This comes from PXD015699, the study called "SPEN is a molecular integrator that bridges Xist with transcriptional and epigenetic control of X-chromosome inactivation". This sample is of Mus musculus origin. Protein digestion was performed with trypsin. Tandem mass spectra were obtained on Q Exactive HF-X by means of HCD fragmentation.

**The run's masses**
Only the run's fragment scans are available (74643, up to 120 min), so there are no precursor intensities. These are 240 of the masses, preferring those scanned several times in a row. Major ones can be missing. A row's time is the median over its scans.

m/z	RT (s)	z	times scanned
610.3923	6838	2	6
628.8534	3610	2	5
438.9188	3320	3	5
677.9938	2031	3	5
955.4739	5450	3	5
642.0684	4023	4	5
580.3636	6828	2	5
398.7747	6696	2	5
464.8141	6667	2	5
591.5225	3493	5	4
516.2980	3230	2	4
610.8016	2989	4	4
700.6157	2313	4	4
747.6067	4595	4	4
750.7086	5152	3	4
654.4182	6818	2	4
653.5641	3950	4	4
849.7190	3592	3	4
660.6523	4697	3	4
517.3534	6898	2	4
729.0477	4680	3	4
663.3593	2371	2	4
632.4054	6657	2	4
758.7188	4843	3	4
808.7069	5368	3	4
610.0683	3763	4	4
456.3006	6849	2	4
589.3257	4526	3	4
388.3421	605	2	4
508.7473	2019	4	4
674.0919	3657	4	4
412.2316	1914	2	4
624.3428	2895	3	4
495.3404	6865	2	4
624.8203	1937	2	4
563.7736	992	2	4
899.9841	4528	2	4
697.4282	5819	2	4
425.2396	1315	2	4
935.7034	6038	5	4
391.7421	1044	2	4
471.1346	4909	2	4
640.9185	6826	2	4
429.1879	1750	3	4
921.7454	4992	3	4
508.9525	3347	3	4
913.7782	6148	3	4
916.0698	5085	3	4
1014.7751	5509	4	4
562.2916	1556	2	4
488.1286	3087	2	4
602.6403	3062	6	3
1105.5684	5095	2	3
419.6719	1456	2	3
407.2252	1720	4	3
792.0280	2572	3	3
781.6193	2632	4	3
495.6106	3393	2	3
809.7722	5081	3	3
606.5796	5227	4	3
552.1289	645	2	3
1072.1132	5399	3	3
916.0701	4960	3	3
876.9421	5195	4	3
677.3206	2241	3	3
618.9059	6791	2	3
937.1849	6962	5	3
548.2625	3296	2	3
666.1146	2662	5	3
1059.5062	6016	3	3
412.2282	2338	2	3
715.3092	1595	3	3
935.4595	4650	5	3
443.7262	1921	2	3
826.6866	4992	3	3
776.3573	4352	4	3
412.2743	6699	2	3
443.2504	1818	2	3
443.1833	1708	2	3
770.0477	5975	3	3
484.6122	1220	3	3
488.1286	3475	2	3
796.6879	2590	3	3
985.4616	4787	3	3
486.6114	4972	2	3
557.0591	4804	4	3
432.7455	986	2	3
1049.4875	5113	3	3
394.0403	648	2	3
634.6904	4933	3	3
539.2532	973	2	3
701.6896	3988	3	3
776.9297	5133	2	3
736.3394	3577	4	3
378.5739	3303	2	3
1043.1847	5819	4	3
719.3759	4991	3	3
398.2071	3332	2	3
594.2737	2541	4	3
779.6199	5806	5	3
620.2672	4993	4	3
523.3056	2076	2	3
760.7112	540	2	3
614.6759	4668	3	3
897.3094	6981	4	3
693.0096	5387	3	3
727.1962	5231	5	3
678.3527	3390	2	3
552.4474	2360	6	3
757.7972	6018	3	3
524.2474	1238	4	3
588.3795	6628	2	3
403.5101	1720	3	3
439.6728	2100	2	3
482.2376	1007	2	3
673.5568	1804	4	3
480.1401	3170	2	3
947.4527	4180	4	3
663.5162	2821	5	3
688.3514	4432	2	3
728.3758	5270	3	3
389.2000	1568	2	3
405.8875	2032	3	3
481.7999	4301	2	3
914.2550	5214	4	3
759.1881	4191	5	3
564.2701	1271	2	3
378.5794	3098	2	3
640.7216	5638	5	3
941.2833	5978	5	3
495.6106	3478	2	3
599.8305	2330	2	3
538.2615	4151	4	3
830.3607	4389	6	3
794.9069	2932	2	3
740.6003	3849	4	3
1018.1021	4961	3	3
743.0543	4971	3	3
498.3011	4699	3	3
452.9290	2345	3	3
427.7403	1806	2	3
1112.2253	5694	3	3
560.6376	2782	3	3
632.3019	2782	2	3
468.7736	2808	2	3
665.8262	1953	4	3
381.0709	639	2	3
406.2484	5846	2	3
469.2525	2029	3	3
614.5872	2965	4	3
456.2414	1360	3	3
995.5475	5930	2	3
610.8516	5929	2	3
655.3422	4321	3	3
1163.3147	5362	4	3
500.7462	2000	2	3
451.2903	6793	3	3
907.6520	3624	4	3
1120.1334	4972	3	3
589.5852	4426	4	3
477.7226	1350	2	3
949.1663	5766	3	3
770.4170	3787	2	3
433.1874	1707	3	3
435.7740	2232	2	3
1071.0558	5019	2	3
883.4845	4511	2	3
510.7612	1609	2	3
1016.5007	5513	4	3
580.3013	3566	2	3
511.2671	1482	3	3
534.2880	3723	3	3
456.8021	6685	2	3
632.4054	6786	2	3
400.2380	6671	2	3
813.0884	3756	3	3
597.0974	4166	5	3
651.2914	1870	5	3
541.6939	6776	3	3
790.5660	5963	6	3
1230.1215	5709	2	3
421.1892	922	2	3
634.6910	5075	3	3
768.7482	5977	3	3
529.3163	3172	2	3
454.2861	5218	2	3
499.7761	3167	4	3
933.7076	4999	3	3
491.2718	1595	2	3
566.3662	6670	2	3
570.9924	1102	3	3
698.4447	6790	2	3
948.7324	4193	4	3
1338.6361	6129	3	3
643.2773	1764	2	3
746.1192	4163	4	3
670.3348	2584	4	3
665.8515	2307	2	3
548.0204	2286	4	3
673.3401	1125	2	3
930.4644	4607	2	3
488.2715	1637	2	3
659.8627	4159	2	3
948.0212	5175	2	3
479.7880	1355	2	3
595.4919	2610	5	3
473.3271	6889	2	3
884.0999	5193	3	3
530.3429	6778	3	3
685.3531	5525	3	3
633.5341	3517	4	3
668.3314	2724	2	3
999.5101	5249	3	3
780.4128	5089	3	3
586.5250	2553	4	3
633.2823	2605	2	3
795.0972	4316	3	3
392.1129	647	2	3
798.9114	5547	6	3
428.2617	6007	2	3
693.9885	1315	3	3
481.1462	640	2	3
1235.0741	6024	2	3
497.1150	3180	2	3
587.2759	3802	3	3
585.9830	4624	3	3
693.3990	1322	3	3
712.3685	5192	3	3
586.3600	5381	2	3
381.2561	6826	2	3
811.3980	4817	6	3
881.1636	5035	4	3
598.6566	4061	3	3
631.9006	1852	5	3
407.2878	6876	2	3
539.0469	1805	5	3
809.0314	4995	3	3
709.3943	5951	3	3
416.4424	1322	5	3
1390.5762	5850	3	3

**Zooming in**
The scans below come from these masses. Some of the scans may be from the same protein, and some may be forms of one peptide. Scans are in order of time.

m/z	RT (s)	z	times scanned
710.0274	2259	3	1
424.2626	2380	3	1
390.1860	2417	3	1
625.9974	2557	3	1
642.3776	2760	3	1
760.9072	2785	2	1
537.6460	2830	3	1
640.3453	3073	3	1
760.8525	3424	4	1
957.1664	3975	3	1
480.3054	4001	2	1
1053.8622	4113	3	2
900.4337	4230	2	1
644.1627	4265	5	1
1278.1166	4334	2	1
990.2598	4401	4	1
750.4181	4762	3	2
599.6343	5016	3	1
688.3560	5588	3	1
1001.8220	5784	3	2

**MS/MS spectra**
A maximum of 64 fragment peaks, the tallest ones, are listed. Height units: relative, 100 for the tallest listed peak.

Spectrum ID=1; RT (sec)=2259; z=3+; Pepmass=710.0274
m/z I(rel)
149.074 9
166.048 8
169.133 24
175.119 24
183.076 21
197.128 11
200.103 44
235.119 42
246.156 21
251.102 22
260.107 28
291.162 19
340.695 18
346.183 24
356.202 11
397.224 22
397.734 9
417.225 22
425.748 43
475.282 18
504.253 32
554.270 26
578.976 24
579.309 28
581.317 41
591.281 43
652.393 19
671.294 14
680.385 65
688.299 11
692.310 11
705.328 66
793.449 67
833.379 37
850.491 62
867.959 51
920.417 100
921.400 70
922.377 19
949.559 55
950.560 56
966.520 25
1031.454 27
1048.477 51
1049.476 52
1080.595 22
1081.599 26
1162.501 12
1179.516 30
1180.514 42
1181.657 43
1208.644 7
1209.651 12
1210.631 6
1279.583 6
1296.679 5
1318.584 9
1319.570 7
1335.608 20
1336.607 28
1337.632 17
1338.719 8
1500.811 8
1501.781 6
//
Identified fragments:
175.12: y1 +R
346.18: y3 +GN
417.23: y4 +A
504.25: y5 +S
591.28: y6 +S
705.33: y7 +N
833.38: y8 +Q
920.42: y9 +S
1048.48: y10 +Q
1179.52: y11 +M
1335.61: y13 +GV
356.20: b3 +QRA
581.32: b5 +PQ
291.16: b5++
680.39: b6 +V
340.70: b6++
850.49: b8 +IG
425.75: b8++
949.56: b9 +V
475.28: b9++
1080.60: b10 +M
688.30: y7-NH3
1031.45: y10-NH3
1162.50: y11-NH3
1318.58: y13-NH3
652.39: a6
260.11: internal MQ
950.56: b9 13C
1049.48: y10 13C
1081.60: b10 13C
1180.51: y11 13C
1336.61: y13 13C
Top candidate: QRAPQVIGVMQSQNSSAGNR
Match confidence: 99%
Other possibilities: none found
From: a variant or close relative of Cleavage and polyadenylation specificity factor subunit 4 (Cpsf4, Q8BQZ5)

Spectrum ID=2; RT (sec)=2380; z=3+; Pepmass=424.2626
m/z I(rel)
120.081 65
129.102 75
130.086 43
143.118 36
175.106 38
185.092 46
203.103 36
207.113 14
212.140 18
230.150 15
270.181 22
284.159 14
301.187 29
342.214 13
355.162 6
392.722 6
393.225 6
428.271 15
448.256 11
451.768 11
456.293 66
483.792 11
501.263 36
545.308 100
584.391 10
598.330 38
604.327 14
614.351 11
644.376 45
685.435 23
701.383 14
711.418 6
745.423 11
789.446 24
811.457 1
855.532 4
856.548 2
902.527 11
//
Identified fragments:
604.33: y6
789.45: y8 +GK
902.53: y9 +I
451.77: y9++
270.18: b3 +VGL
130.09: y1-NH3
129.10: a2
Top candidate: VGLVIGKGGETIK
Match confidence: 90%
Other possibilities: none found
From: Far upstream element (FUSE) binding protein 3 (Fubp3, Q3TIX6)
Probably mixed in: TTVPFGPK (2+, m/z 423.74): b2 203.10, y3 301.19, y4 448.26, y5 545.31, y6 644.38, y7 745.42

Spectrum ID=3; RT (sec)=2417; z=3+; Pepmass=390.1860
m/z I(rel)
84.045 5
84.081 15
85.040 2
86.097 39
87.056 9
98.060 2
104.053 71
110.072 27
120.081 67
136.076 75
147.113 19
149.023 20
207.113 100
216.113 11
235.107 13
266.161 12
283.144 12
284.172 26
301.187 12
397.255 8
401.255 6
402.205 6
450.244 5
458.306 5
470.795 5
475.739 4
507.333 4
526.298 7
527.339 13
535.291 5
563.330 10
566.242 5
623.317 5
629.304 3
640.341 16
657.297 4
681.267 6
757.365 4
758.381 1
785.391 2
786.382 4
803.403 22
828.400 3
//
Identified fragments:
147.11: y1 +K
284.17: y2 +H
397.26: y3 +L
526.30: y4 +E
640.34: y5 +N
803.40: y6 +Y
402.21: y6++
475.74: y7++ +F
266.16: y2-H2O
623.32: y5-NH3
785.39: y6-H2O
786.38: y6-NH3
207.11: internal SF-CO
235.11: internal SF
84.05: imm. E-H2O
84.08: imm. K-NH3
86.10: imm. L/I
87.06: imm. N
104.05: imm. M
110.07: imm. H
120.08: imm. F
136.08: imm. Y
Top candidate: MSFYNELHK
Match confidence: 99%
Other possibilities: none found
From: Nucleoporin NUP188 (Nup188, Q6ZQH8)

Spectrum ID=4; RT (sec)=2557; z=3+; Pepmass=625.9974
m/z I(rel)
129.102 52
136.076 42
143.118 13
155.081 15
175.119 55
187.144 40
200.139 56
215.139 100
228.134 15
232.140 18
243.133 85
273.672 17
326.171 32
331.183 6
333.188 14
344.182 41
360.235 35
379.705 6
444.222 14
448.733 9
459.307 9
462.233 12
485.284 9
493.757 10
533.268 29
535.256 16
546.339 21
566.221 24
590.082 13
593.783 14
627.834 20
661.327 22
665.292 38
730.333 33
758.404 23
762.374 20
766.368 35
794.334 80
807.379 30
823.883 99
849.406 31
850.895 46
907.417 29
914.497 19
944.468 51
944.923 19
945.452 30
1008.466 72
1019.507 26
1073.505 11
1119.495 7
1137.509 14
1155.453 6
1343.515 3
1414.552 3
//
Identified fragments:
175.12: y1 +R
333.19: y3 +GT
462.23: y4 +E
533.27: y5 +A
661.33: y6 +Q
762.37: y7 +T
849.41: y8 +S
1019.51: y10 +GL
758.40: b7
379.71: b7++
914.50: b9 +VG
444.22: y4-H2O
228.13: internal AVG
Top candidate: KESLTQAVGLSTQAEGTR
Match confidence: 99%
Other possibilities: none found
From: Nucleoporin NUP188 (Nup188, Q6ZQH8)

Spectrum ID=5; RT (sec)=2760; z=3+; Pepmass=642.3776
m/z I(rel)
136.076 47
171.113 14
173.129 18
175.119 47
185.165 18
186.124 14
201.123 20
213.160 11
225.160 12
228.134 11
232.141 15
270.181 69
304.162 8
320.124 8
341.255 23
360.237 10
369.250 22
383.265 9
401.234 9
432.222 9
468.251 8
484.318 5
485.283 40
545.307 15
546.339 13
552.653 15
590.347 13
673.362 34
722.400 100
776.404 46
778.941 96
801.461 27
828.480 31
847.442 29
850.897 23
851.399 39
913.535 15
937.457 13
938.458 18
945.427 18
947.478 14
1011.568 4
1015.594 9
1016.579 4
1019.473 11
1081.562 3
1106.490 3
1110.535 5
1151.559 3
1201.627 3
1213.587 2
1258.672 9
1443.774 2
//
Relative to scan 2, this peptide measures about 654.35 Da heavier. Shared peaks include scan 2's b3. Shifted by that mass, divided by the ion's charge: that scan's y6 to 1258.67 (y11 here), y8 to 1443.77 (y13 here), y9++ to 778.94 (y14++ here).
Identified fragments:
175.12: y1 +R
304.16: y2 +E
432.22: y3 +Q
545.31: y4 +L
673.36: y5 +Q
801.46: y6 +K
401.23: y6++
1015.59: y8 +TI
1258.67: y11 +GGE
1443.77: y13 +GK
722.40: y13++
778.94: y14++ +I
828.48: y15++ +V
552.65: y15+++
590.35: y16+++ +L
913.54: y17++ +G
270.18: b3 +VGL
369.25: b4 +V
1011.57: b11
341.26: a4
171.11: internal GL
185.17: internal LV-CO
186.12: internal GK
213.16: internal LV
383.27: internal GLVI
Top candidate: VGLVIGKGGETIKQLQER
Match confidence: 99%
Other possibilities: none found
From: Far upstream element (FUSE) binding protein 3 (Fubp3, Q3TIX6)

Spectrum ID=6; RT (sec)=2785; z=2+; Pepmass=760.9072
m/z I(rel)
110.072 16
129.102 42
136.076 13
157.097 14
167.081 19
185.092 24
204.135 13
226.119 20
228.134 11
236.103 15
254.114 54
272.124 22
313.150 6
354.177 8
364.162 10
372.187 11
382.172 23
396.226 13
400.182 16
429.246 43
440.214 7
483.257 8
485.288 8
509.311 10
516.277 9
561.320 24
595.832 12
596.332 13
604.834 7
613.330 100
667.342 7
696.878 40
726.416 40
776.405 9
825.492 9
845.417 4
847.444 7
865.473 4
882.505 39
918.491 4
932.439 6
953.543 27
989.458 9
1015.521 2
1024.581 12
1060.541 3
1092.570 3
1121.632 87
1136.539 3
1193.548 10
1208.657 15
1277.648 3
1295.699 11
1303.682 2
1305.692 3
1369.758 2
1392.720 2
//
Identified fragments:
204.14: y2 +GK
429.25: y4 +PQ
516.28: y5 +S
613.33: y6 +P
726.42: y7 +L
882.51: y9 +GV
953.54: y10 +A
1024.58: y11 +A
1121.63: y12 +P
561.32: y12++
1208.66: y13 +S
604.83: y13++
1295.70: y14 +S
696.88: y15++ +P
226.12: b3 +GAP
313.15: b4 +S
400.18: b5 +S
1092.57: b13
129.10: y1-H2O
865.47: y9-NH3
595.83: y13-H2O++
382.17: b5-H2O
372.19: a5
157.10: internal GV
167.08: internal PS-H2O
185.09: internal PS
228.13: internal AGV
254.11: internal PSS-H2O
272.12: internal PSS
396.23: internal PAAGV
440.21: internal PSSPA
509.31: internal PAAGVL
596.33: y13-H2O++ 13C
Top candidate: GAPSSPAAGVLPSPQGK
Match confidence: 99%
Other possibilities: none found
From: Nucleoporin NUP188 (Nup188, Q6ZQH8)

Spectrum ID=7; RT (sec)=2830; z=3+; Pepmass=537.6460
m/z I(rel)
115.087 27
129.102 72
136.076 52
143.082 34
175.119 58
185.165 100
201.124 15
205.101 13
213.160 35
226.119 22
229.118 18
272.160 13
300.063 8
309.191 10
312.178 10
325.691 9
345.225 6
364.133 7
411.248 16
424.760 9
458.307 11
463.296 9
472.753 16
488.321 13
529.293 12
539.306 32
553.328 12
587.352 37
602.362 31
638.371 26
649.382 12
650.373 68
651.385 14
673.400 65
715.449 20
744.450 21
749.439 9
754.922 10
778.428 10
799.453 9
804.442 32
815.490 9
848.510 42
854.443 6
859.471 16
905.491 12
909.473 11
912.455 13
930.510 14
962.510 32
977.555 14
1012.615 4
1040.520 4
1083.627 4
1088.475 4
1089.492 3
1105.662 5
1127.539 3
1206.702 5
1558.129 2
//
Identified fragments:
175.12: y1 +R
345.23: y3 +GL
458.31: y4 +L
587.35: y5 +E
715.45: y6 +K
463.30: y8++ +PL
1012.62: y9 +S
649.38: y12++ +DVA
Top candidate: ANKDVASPLKELGLR
Match confidence: 90%
Other possibilities: none found
From: Nucleoporin NUP188 (Nup188, Q6ZQH8)
Probably mixed in: LVLDENEETKEPLVQVHR (4+, m/z 537.79): b2 213.16, y2 312.18, y3 411.25, y4 539.31, y5 638.37, y7 848.51, y8 977.56, y10 1206.70

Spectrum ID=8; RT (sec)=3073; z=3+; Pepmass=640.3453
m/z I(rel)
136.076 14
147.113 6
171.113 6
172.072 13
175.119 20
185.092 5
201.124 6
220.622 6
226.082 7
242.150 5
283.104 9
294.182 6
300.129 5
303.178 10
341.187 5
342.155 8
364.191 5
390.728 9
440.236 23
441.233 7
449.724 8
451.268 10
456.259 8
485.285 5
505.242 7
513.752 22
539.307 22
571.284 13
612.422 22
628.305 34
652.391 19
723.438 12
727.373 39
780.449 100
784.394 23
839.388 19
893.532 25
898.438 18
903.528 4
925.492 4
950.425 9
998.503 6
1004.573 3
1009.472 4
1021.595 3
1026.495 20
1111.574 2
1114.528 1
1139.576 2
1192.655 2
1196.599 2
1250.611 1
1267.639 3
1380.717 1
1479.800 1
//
Identified fragments:
175.12: y1 +R
303.18: y2 +Q
440.24: y3 +H
220.62: y3++
539.31: y4 +V
652.39: y5 +L
780.45: y7 +GA
390.73: y7++
893.53: y8 +L
1021.60: y9 +Q
1192.66: y11 +GN
456.26: b4
571.28: b5 +D
628.31: b6 +G
727.37: b7 +V
364.19: b7++
784.39: b8 +G
898.44: b9 +N
449.72: b9++
1026.50: b10 +Q
513.75: b10++
1139.58: b11 +L
1196.60: b12 +G
1267.64: b13 +A
1380.72: b14 +L
1479.80: b15 +V
1004.57: y9-NH3
1009.47: b10-NH3
505.24: b10-NH3++
1250.61: b13-NH3
998.50: a10
171.11: internal LG
172.07: internal GN
242.15: internal QL
300.13: internal GNQ
Top candidate: RALDDGVGNQLGALVHQR
Match confidence: 99%
Other possibilities: none found
From: Far upstream element (FUSE) binding protein 3 (Fubp3, Q3TIX6)

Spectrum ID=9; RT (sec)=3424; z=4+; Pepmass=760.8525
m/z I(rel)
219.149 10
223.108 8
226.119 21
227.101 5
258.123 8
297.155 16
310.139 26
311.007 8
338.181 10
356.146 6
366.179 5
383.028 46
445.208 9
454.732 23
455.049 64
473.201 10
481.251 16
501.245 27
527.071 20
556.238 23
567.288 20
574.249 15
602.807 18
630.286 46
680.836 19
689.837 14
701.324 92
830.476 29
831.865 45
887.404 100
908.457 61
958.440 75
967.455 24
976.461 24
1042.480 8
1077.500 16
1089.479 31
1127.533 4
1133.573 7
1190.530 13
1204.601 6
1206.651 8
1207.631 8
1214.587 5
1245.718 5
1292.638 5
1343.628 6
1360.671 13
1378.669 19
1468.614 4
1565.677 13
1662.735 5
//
Identified fragments:
338.18: y2 +YR
501.25: y3 +Y
630.29: y4 +E
701.32: y5 +A
887.40: y6 +W
958.44: y7 +A
1089.48: y8 +M
1190.53: y9 +T
1468.61: y11 +DY
1565.68: y12 +P
1662.74: y13 +P
831.87: y13++
481.25: b4
908.46: b9
454.73: b9++
1133.57: b11 +PQ
567.29: b11++
1204.60: b12 +A
602.81: b12++
1378.67: b14 +SS
689.84: b14++
976.46: b19++
1077.50: b21++ +MA
1360.67: b14-H2O
680.84: b14-H2O++
967.46: b19-H2O++
226.12: internal PQ
258.12: internal AW
297.16: internal APQ
310.14: internal PPD
473.20: internal PPDY
574.25: internal PPDYT
Top candidate: KQSHPTSAAPQASSPPDYTMAWAEYYR
Match confidence: 99%
Other possibilities: none found
From: Far upstream element (FUSE) binding protein 3 (Fubp3, Q3TIX6)

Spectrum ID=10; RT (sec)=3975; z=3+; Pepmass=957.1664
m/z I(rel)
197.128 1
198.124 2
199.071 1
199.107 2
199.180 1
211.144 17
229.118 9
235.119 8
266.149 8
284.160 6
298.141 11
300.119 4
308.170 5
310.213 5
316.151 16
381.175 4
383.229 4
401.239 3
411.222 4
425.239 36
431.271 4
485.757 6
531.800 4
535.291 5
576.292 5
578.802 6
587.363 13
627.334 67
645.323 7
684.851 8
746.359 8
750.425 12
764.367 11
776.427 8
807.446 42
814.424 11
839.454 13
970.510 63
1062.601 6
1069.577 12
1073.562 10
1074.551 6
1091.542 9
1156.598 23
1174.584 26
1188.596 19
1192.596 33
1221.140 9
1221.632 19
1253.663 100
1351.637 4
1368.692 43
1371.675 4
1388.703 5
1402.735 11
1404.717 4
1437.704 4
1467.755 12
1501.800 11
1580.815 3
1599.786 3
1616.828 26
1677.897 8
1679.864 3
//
Identified fragments:
431.27: y3 +QKR
587.36: y5 +GV
750.43: y6 +Y
807.45: y7 +G
970.51: y8 +Y
485.76: y8++
1069.58: y9 +V
535.29: y9++
1156.60: y10 +S
578.80: y10++
1253.66: y11 +P
627.33: y11++
1368.69: y12 +D
684.85: y12++
1467.76: y13 +V
1677.90: y15 +PL
839.45: y15++
1221.14: y22++
229.12: b2 +ID
316.15: b3 +S
776.43: b7
1091.54: b10 +NNS
1192.60: b11 +T
645.32: b12++ +P
1402.74: b13 +L
1501.80: b14 +V
1616.83: b15 +D
298.14: b3-H2O
411.22: b4-H2O
1174.58: b11-H2O
1599.79: b15-NH3
199.11: internal TP
211.14: internal IP
235.12: internal PH
266.15: internal PSV-H2O
284.16: internal PSV
300.12: internal DPS
310.21: internal PLV
425.24: internal PLVD
576.29: internal PHLNN
1221.63: y22++ 13C
Top candidate: IDSIPHLNNSTPLVDPSVYGYGVQKR
Match confidence: 99%
Other possibilities: none found
From: Far upstream element (FUSE) binding protein 3 (Fubp3, Q3TIX6)

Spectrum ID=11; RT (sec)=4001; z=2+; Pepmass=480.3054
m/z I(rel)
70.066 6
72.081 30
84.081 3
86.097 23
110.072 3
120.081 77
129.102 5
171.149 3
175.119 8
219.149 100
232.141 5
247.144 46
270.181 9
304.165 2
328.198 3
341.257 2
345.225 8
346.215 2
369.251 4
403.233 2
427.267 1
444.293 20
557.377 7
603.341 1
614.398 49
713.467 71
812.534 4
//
Identified fragments:
175.12: y1 +R
232.14: y2 +G
345.23: y3 +I
444.29: y4 +V
557.38: y5 +I
614.40: y6 +G
713.47: y7 +V
812.53: y8 +V
247.14: b2 +FV
346.22: b3 +V
403.23: b4 +G
427.27: y4-NH3
328.20: b3-H2O
219.15: a2
270.18: internal VGI
369.25: internal VVGI
72.08: imm. V
86.10: imm. L/I
120.08: imm. F
Top candidate: FVVGIVIGR
Match confidence: 99%
Other possibilities: none found
From: Far upstream element (FUSE) binding protein 3 (Fubp3, Q3TIX6)

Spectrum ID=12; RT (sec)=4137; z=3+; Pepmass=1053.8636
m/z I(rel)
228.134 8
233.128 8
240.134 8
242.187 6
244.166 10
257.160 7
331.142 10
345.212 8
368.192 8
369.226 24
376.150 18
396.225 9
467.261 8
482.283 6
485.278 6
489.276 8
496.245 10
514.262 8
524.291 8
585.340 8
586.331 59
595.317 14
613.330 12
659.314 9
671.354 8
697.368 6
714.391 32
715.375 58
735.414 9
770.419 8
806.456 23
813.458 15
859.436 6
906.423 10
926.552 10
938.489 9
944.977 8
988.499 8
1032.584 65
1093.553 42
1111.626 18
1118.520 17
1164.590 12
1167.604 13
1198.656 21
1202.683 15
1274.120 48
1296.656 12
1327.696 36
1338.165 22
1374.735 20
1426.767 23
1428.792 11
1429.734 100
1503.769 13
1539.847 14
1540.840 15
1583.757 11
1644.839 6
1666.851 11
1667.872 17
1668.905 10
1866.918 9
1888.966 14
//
Identified fragments:
369.23: y3 +PPR
859.44: y7
1093.55: y9 +PH
1164.59: y10 +A
1429.73: y13 +PPA
715.38: y13++
1644.84: y15 +SQ
1888.97: y17 +PF
944.98: y17++
988.50: y18++ +S
1274.12: y24++
1338.17: y26++ +GA
485.28: b6
613.33: b8 +GA
467.26: b6-H2O
524.29: b7-H2O
595.32: b8-H2O
585.34: a8
240.13: internal APA
Top candidate: VGGASLGAPAAFGQSPFSQPPAAPHQNTFPPR
Match confidence: 90%
Other possibilities: none found
From: Far upstream element (FUSE) binding protein 3 (Fubp3, Q3TIX6)

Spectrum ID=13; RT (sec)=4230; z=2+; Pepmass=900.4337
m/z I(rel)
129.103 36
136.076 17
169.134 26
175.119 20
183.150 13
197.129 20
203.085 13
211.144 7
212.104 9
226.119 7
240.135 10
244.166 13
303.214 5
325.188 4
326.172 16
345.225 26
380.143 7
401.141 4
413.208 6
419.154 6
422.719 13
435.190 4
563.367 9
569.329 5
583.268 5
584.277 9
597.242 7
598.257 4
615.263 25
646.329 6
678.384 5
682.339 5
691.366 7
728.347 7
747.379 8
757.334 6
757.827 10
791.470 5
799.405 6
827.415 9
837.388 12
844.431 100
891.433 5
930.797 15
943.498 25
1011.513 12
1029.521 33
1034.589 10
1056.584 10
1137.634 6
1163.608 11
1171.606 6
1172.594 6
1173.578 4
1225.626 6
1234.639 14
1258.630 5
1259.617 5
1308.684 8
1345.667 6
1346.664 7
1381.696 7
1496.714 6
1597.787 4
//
Identified fragments:
303.21: y2 +RK
563.37: y4 +LF
678.38: y5 +D
791.47: y6 +L
1163.61: y9 +ENE
1234.64: y10 +A
1381.70: y11 +F
691.37: y11++
1496.71: y12 +D
1597.79: y13 +T
799.41: y13++
203.09: b2 +MA
419.15: b4 +TD
129.10: y1-H2O
401.14: b4-H2O
891.43: prec-H2O++
Top candidate: MATDFAENELDLFRK
Match confidence: 90%
Other possibilities: none found
From: Non-structural maintenance of chromosomes element 1 homolog (Nsmce1, Q9D720)
Probably mixed in: TKVENGEGTIPVESSDIVPTWDGIR (3+, m/z 900.46): y1 175.12, y3 345.23, y5 646.33, y6 747.38, y7 844.43, y8 943.50, b10 1029.52, y9 1056.58, y10 1171.61, y12 1345.67

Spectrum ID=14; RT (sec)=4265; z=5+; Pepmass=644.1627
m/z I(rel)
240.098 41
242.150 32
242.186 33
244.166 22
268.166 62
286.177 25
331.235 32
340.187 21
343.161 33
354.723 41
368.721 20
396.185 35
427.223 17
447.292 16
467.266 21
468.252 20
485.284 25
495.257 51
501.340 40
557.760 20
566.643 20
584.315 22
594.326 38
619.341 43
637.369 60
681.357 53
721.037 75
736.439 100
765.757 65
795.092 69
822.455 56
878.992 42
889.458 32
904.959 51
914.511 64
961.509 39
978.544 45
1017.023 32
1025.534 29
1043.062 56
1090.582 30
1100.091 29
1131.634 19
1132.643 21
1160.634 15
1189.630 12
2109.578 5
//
Identified fragments:
331.24: y3 +LAK
501.34: y5 +AV
822.46: y16++
878.99: y17++ +L
914.51: y18++ +A
978.54: y19++ +Q
1043.06: y20++ +E
765.76: y22+++ +PL
242.19: b2 +LK
637.37: b6
736.44: b7 +V
368.72: b7++
1132.64: y11-NH3
268.17: internal VVS-H2O
286.18: internal VVS
340.19: internal PLE
396.19: internal PPSN
495.26: internal PPSNV
594.33: internal PPSNVV
Top candidate: LKPPSNVVSPLEQALTQHGAHGNNLIAVLAK
Match confidence: 90%
Other possibilities: none found
From: Nucleoporin NUP188 (Nup188, Q6ZQH8)

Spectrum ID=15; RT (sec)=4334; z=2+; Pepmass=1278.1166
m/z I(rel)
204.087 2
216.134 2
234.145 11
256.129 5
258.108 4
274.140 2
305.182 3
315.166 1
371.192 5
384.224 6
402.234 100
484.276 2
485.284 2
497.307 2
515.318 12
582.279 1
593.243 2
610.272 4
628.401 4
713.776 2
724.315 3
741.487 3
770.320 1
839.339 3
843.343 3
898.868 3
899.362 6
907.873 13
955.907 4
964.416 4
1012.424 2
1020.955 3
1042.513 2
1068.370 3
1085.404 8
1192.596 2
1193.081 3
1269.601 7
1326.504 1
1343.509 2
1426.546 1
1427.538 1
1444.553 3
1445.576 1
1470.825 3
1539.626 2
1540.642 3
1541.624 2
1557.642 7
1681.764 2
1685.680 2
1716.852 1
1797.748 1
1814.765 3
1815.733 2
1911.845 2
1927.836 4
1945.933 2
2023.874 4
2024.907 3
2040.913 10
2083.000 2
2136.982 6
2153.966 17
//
Identified fragments:
234.15: y2 +SK
305.18: y3 +A
402.23: y4 +P
515.32: y5 +I
628.40: y6 +L
741.49: y7 +L
1470.83: y14
1716.85: y16 +MD
1945.93: y18 +ND
2083.00: y19 +H
1192.60: y22++ +PGF
610.27: b6
724.32: b7 +N
839.34: b8 +D
1085.40: b10 +MD
1343.51: b13 +GNS
1444.55: b14 +T
1557.64: b15 +I
1685.68: b16 +Q
843.34: b16++
1814.77: b17 +E
907.87: b17++
1927.84: b18 +L
964.42: b18++
2040.91: b19 +L
1020.96: b19++
2153.97: b20 +I
216.13: y2-H2O
384.22: y4-H2O
497.31: y5-H2O
593.24: b6-NH3
1068.37: b10-NH3
1326.50: b13-NH3
1426.55: b14-H2O
1427.54: b14-NH3
713.78: b14-H2O++
1539.63: b15-H2O
770.32: b15-H2O++
898.87: b17-H2O++
899.36: b17-NH3++
955.91: b18-NH3++
2023.87: b19-NH3
2136.98: b20-NH3
582.28: a6
1269.60: prec-NH3++
256.13: internal PAS
258.11: internal QE
371.19: internal IQE
484.28: internal IQEL
1540.64: b15-H2O 13C
Top candidate: NGPGFHNDMDGNSTIQELLIPASK
Match confidence: 99%
Other possibilities: none found
From: Far upstream element (FUSE) binding protein 3 (Fubp3, Q3TIX6)

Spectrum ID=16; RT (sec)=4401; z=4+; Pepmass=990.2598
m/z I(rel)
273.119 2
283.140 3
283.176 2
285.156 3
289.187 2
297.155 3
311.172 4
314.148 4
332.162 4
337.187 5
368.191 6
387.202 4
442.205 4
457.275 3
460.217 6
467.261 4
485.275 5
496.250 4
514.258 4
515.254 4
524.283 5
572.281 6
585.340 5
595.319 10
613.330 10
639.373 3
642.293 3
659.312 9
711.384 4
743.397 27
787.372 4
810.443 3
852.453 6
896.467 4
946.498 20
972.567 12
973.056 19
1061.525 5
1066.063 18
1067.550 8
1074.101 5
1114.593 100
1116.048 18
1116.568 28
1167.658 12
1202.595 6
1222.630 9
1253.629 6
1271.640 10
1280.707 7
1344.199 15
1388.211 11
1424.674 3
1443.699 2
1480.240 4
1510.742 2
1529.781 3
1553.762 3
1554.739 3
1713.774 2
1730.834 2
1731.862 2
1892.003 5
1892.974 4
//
Compared with scan 12, the neutral mass is about 798.44 Da heavier. Shared peaks include that scan's b6 and b8. Moved by the same mass, divided by the ion's charge: that scan's y3 to 1167.66 (y11 here), y9 to 1892.00 (y17 here), y13++ to 1114.59 (y21++ here), y17++ to 1344.20 (y25++ here).
Identified fragments:
289.19: y3 +AAK
1167.66: y11
1892.00: y17
946.50: y17++
1066.06: y20++ +PAA
1114.59: y21++ +P
743.40: y21+++
1344.20: y25++
896.47: y25+++
1480.24: y28++ +GQS
285.16: b4
485.28: b6 +SL
613.33: b8 +GA
852.45: b11 +PAA
1271.64: b15
1730.83: b19
1892.97: y38-NH3++
467.26: b6-H2O
524.28: b7-H2O
595.32: b8-H2O
1253.63: b15-H2O
457.28: a6
585.34: a8
273.12: internal GQS
297.16: internal GAPA
311.17: internal APAA
314.15: internal SPF-H2O
332.16: internal SPF
337.19: internal PPAA
387.20: internal PAAF
460.22: internal QSPF
572.28: internal PAAFGQ
Top candidate: VGGASLGAPAAFGQSPFSQPPAAPHQNTFPPRGFPNIAAK
Match confidence: 90%
Other possibilities: none found
From: Far upstream element (FUSE) binding protein 3 (Fubp3, Q3TIX6)

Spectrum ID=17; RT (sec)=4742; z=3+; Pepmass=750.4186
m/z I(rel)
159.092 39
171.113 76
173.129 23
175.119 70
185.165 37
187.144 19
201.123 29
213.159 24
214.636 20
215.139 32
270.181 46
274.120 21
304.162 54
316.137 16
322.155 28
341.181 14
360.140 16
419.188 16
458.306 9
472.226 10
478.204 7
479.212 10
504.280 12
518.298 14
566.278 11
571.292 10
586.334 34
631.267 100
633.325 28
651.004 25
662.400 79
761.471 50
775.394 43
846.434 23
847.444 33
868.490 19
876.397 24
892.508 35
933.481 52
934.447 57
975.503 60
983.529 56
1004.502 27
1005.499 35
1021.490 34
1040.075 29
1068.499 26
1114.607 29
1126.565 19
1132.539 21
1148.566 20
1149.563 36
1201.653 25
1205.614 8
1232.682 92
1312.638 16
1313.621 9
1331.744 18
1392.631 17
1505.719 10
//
Identified fragments:
175.12: y1 +R
458.31: y4 +IIG
662.40: y6 +GF
761.47: y7 +V
892.51: y8 +M
1232.68: y11 +PDK
1331.74: y12 +V
868.49: y15++ +EFK
983.53: y17++ +TE
1040.08: y18++ +I
171.11: b2 +AV
1114.61: b10
341.18: internal PDK
360.14: internal TEE
472.23: internal PDKM
504.28: internal EFKV
571.29: internal PDKMV
Top candidate: AVITEEFKVPDKMVGFIIGR
Match confidence: 99%
Other possibilities: none found
From: Far upstream element (FUSE) binding protein 3 (Fubp3, Q3TIX6)

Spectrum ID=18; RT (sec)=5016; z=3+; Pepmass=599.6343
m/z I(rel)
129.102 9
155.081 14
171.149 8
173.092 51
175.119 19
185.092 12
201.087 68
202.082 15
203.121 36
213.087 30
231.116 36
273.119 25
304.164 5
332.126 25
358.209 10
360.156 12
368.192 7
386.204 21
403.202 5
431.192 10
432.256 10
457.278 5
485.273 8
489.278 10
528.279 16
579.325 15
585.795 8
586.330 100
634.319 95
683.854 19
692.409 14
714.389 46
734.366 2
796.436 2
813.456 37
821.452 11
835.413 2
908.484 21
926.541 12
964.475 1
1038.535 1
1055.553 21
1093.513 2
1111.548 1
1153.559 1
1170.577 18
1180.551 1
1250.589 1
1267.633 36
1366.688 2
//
Identified fragments:
175.12: y1 +R
304.16: y2 +E
432.26: y3 +K
579.33: y4 +F
692.41: y5 +L
821.45: y6 +E
908.48: y7 +S
1055.55: y8 +F
528.28: y8++
1170.58: y9 +D
585.80: y9++
1267.63: y10 +P
634.32: y10++
1366.69: y11 +V
683.85: y11++
201.09: b2 +AE
332.13: b3 +M
431.19: b4 +V
1153.56: y9-NH3
173.09: a2
403.20: a4
185.09: internal PD-CO
203.12: internal MV-CO
213.09: internal PD
231.12: internal MV
360.16: internal EMV
Top candidate: AEMVVPDFSELFKER
Match confidence: 99%
Other possibilities: none found
From: Endoplasmic reticulum transmembrane helix translocase (Atp13a1, Q9EPE9)

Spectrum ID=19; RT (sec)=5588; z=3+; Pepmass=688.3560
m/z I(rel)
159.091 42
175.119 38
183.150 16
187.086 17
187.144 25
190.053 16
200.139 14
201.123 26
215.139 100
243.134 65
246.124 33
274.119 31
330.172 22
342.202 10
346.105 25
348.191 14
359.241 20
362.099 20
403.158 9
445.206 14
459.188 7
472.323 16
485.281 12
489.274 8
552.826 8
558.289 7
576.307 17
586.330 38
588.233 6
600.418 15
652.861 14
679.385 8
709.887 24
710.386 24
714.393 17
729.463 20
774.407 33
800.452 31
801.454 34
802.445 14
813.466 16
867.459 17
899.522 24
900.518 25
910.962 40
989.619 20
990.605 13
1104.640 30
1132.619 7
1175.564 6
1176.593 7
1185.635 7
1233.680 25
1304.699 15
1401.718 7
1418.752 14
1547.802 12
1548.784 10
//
Identified fragments:
175.12: y1 +R
359.24: y3 +AL
472.32: y4 +L
600.42: y5 +K
729.46: y6 +E
989.62: y8 +FL
1104.64: y9 +D
552.83: y9++
1233.68: y10 +E
652.86: y11++ +A
1418.75: y12 +N
709.89: y12++
1547.80: y13 +E
774.41: y13++
910.96: y15++ +SW
243.13: b2 +IE
1401.72: y12-NH3
215.14: a2
246.12: internal SW-CO
274.12: internal SW
403.16: internal ESW
159.09: imm. W
710.39: y12++ 13C
Top candidate: IESWENAEDFLEKLALR
Match confidence: 99%
Other possibilities: none found
From: Nucleolar GTP-binding protein 2 (Gnl2, Q99LH1)

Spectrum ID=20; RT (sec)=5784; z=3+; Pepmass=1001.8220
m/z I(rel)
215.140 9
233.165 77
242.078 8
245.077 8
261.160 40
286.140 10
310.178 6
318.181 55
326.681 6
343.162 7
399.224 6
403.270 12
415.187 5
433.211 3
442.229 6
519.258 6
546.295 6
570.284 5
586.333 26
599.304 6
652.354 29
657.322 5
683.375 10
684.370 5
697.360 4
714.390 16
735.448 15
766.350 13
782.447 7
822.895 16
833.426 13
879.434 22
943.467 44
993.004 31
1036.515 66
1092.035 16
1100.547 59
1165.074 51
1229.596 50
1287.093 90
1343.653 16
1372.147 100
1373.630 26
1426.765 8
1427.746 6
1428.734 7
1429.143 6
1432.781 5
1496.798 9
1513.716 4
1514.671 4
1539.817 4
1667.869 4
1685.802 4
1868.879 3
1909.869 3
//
Identified fragments:
652.35: y5
326.68: y5++
766.35: y12++
822.90: y13++ +L
879.43: y14++ +L
943.47: y15++ +Q
993.00: y16++ +V
1036.52: y17++ +S
1100.55: y18++ +Q
1165.07: y19++ +E
1229.60: y20++ +E
1287.09: y21++ +D
1343.65: y22++ +L
1372.15: y23++ +G
261.16: b2 +FL
318.18: b3 +G
546.30: b5 +LD
1514.67: y12-NH3
1868.88: y15-NH3
1092.04: y18-NH3++
657.32: b6-H2O
1685.80: b15-H2O
233.17: a2
245.08: internal DE
286.14: internal GLD
399.22: internal LGLD
415.19: internal GLDE
Top candidate: FLGLDEEQSVQLLQCYLQEDYRGTR
Match confidence: 99%
Other possibilities: none found
From: Nucleoporin NUP188 (Nup188, Q6ZQH8)

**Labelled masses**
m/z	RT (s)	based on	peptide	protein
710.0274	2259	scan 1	QRAPQVIGVMQSQNSSAGNR	a variant or close relative of Cpsf4
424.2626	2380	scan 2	VGLVIGKGGETIK	Fubp3
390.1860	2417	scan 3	MSFYNELHK	Nup188
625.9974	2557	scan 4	KESLTQAVGLSTQAEGTR	Nup188
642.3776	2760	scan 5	VGLVIGKGGETIKQLQER	Fubp3
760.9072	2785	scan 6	GAPSSPAAGVLPSPQGK	Nup188
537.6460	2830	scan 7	ANKDVASPLKELGLR	Nup188
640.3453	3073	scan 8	RALDDGVGNQLGALVHQR	Fubp3
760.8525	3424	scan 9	KQSHPTSAAPQASSPPDYTMAWAEYYR	Fubp3
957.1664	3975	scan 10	IDSIPHLNNSTPLVDPSVYGYGVQKR	Fubp3
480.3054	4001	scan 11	FVVGIVIGR	Fubp3
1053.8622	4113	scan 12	VGGASLGAPAAFGQSPFSQPPAAPHQNTFPPR	Fubp3
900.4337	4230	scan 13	MATDFAENELDLFRK	Nsmce1
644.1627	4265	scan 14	LKPPSNVVSPLEQALTQHGAHGNNLIAVLAK	Nup188
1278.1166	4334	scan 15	NGPGFHNDMDGNSTIQELLIPASK	Fubp3
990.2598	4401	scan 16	VGGASLGAPAAFGQSPFSQPPAAPHQNTFPPRGFPNIAAK	Fubp3
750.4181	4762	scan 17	AVITEEFKVPDKMVGFIIGR	Fubp3
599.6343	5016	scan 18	AEMVVPDFSELFKER	Atp13a1
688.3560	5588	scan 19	IESWENAEDFLEKLALR	Gnl2
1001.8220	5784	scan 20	FLGLDEEQSVQLLQCYLQEDYRGTR	Nup188

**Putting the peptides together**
- Scans 2, 5, 8, 9, 10, 11, 12, 15, 16 and 17: 10 peptides of Far upstream element (FUSE) binding protein 3 (Fubp3, Q3TIX6). These scans cover residues 33-95, 150-191, 263-271, 425-464 and 523-549 of its 575 residues.
- Scans 3, 4, 6, 7, 14 and 20: 6 peptides of Nucleoporin NUP188 (Nup188, Q6ZQH8). These scans cover residues 63-77, 81-105, 471-479, 827-857, 1638-1655 and 1715-1731 of its 1759 residues.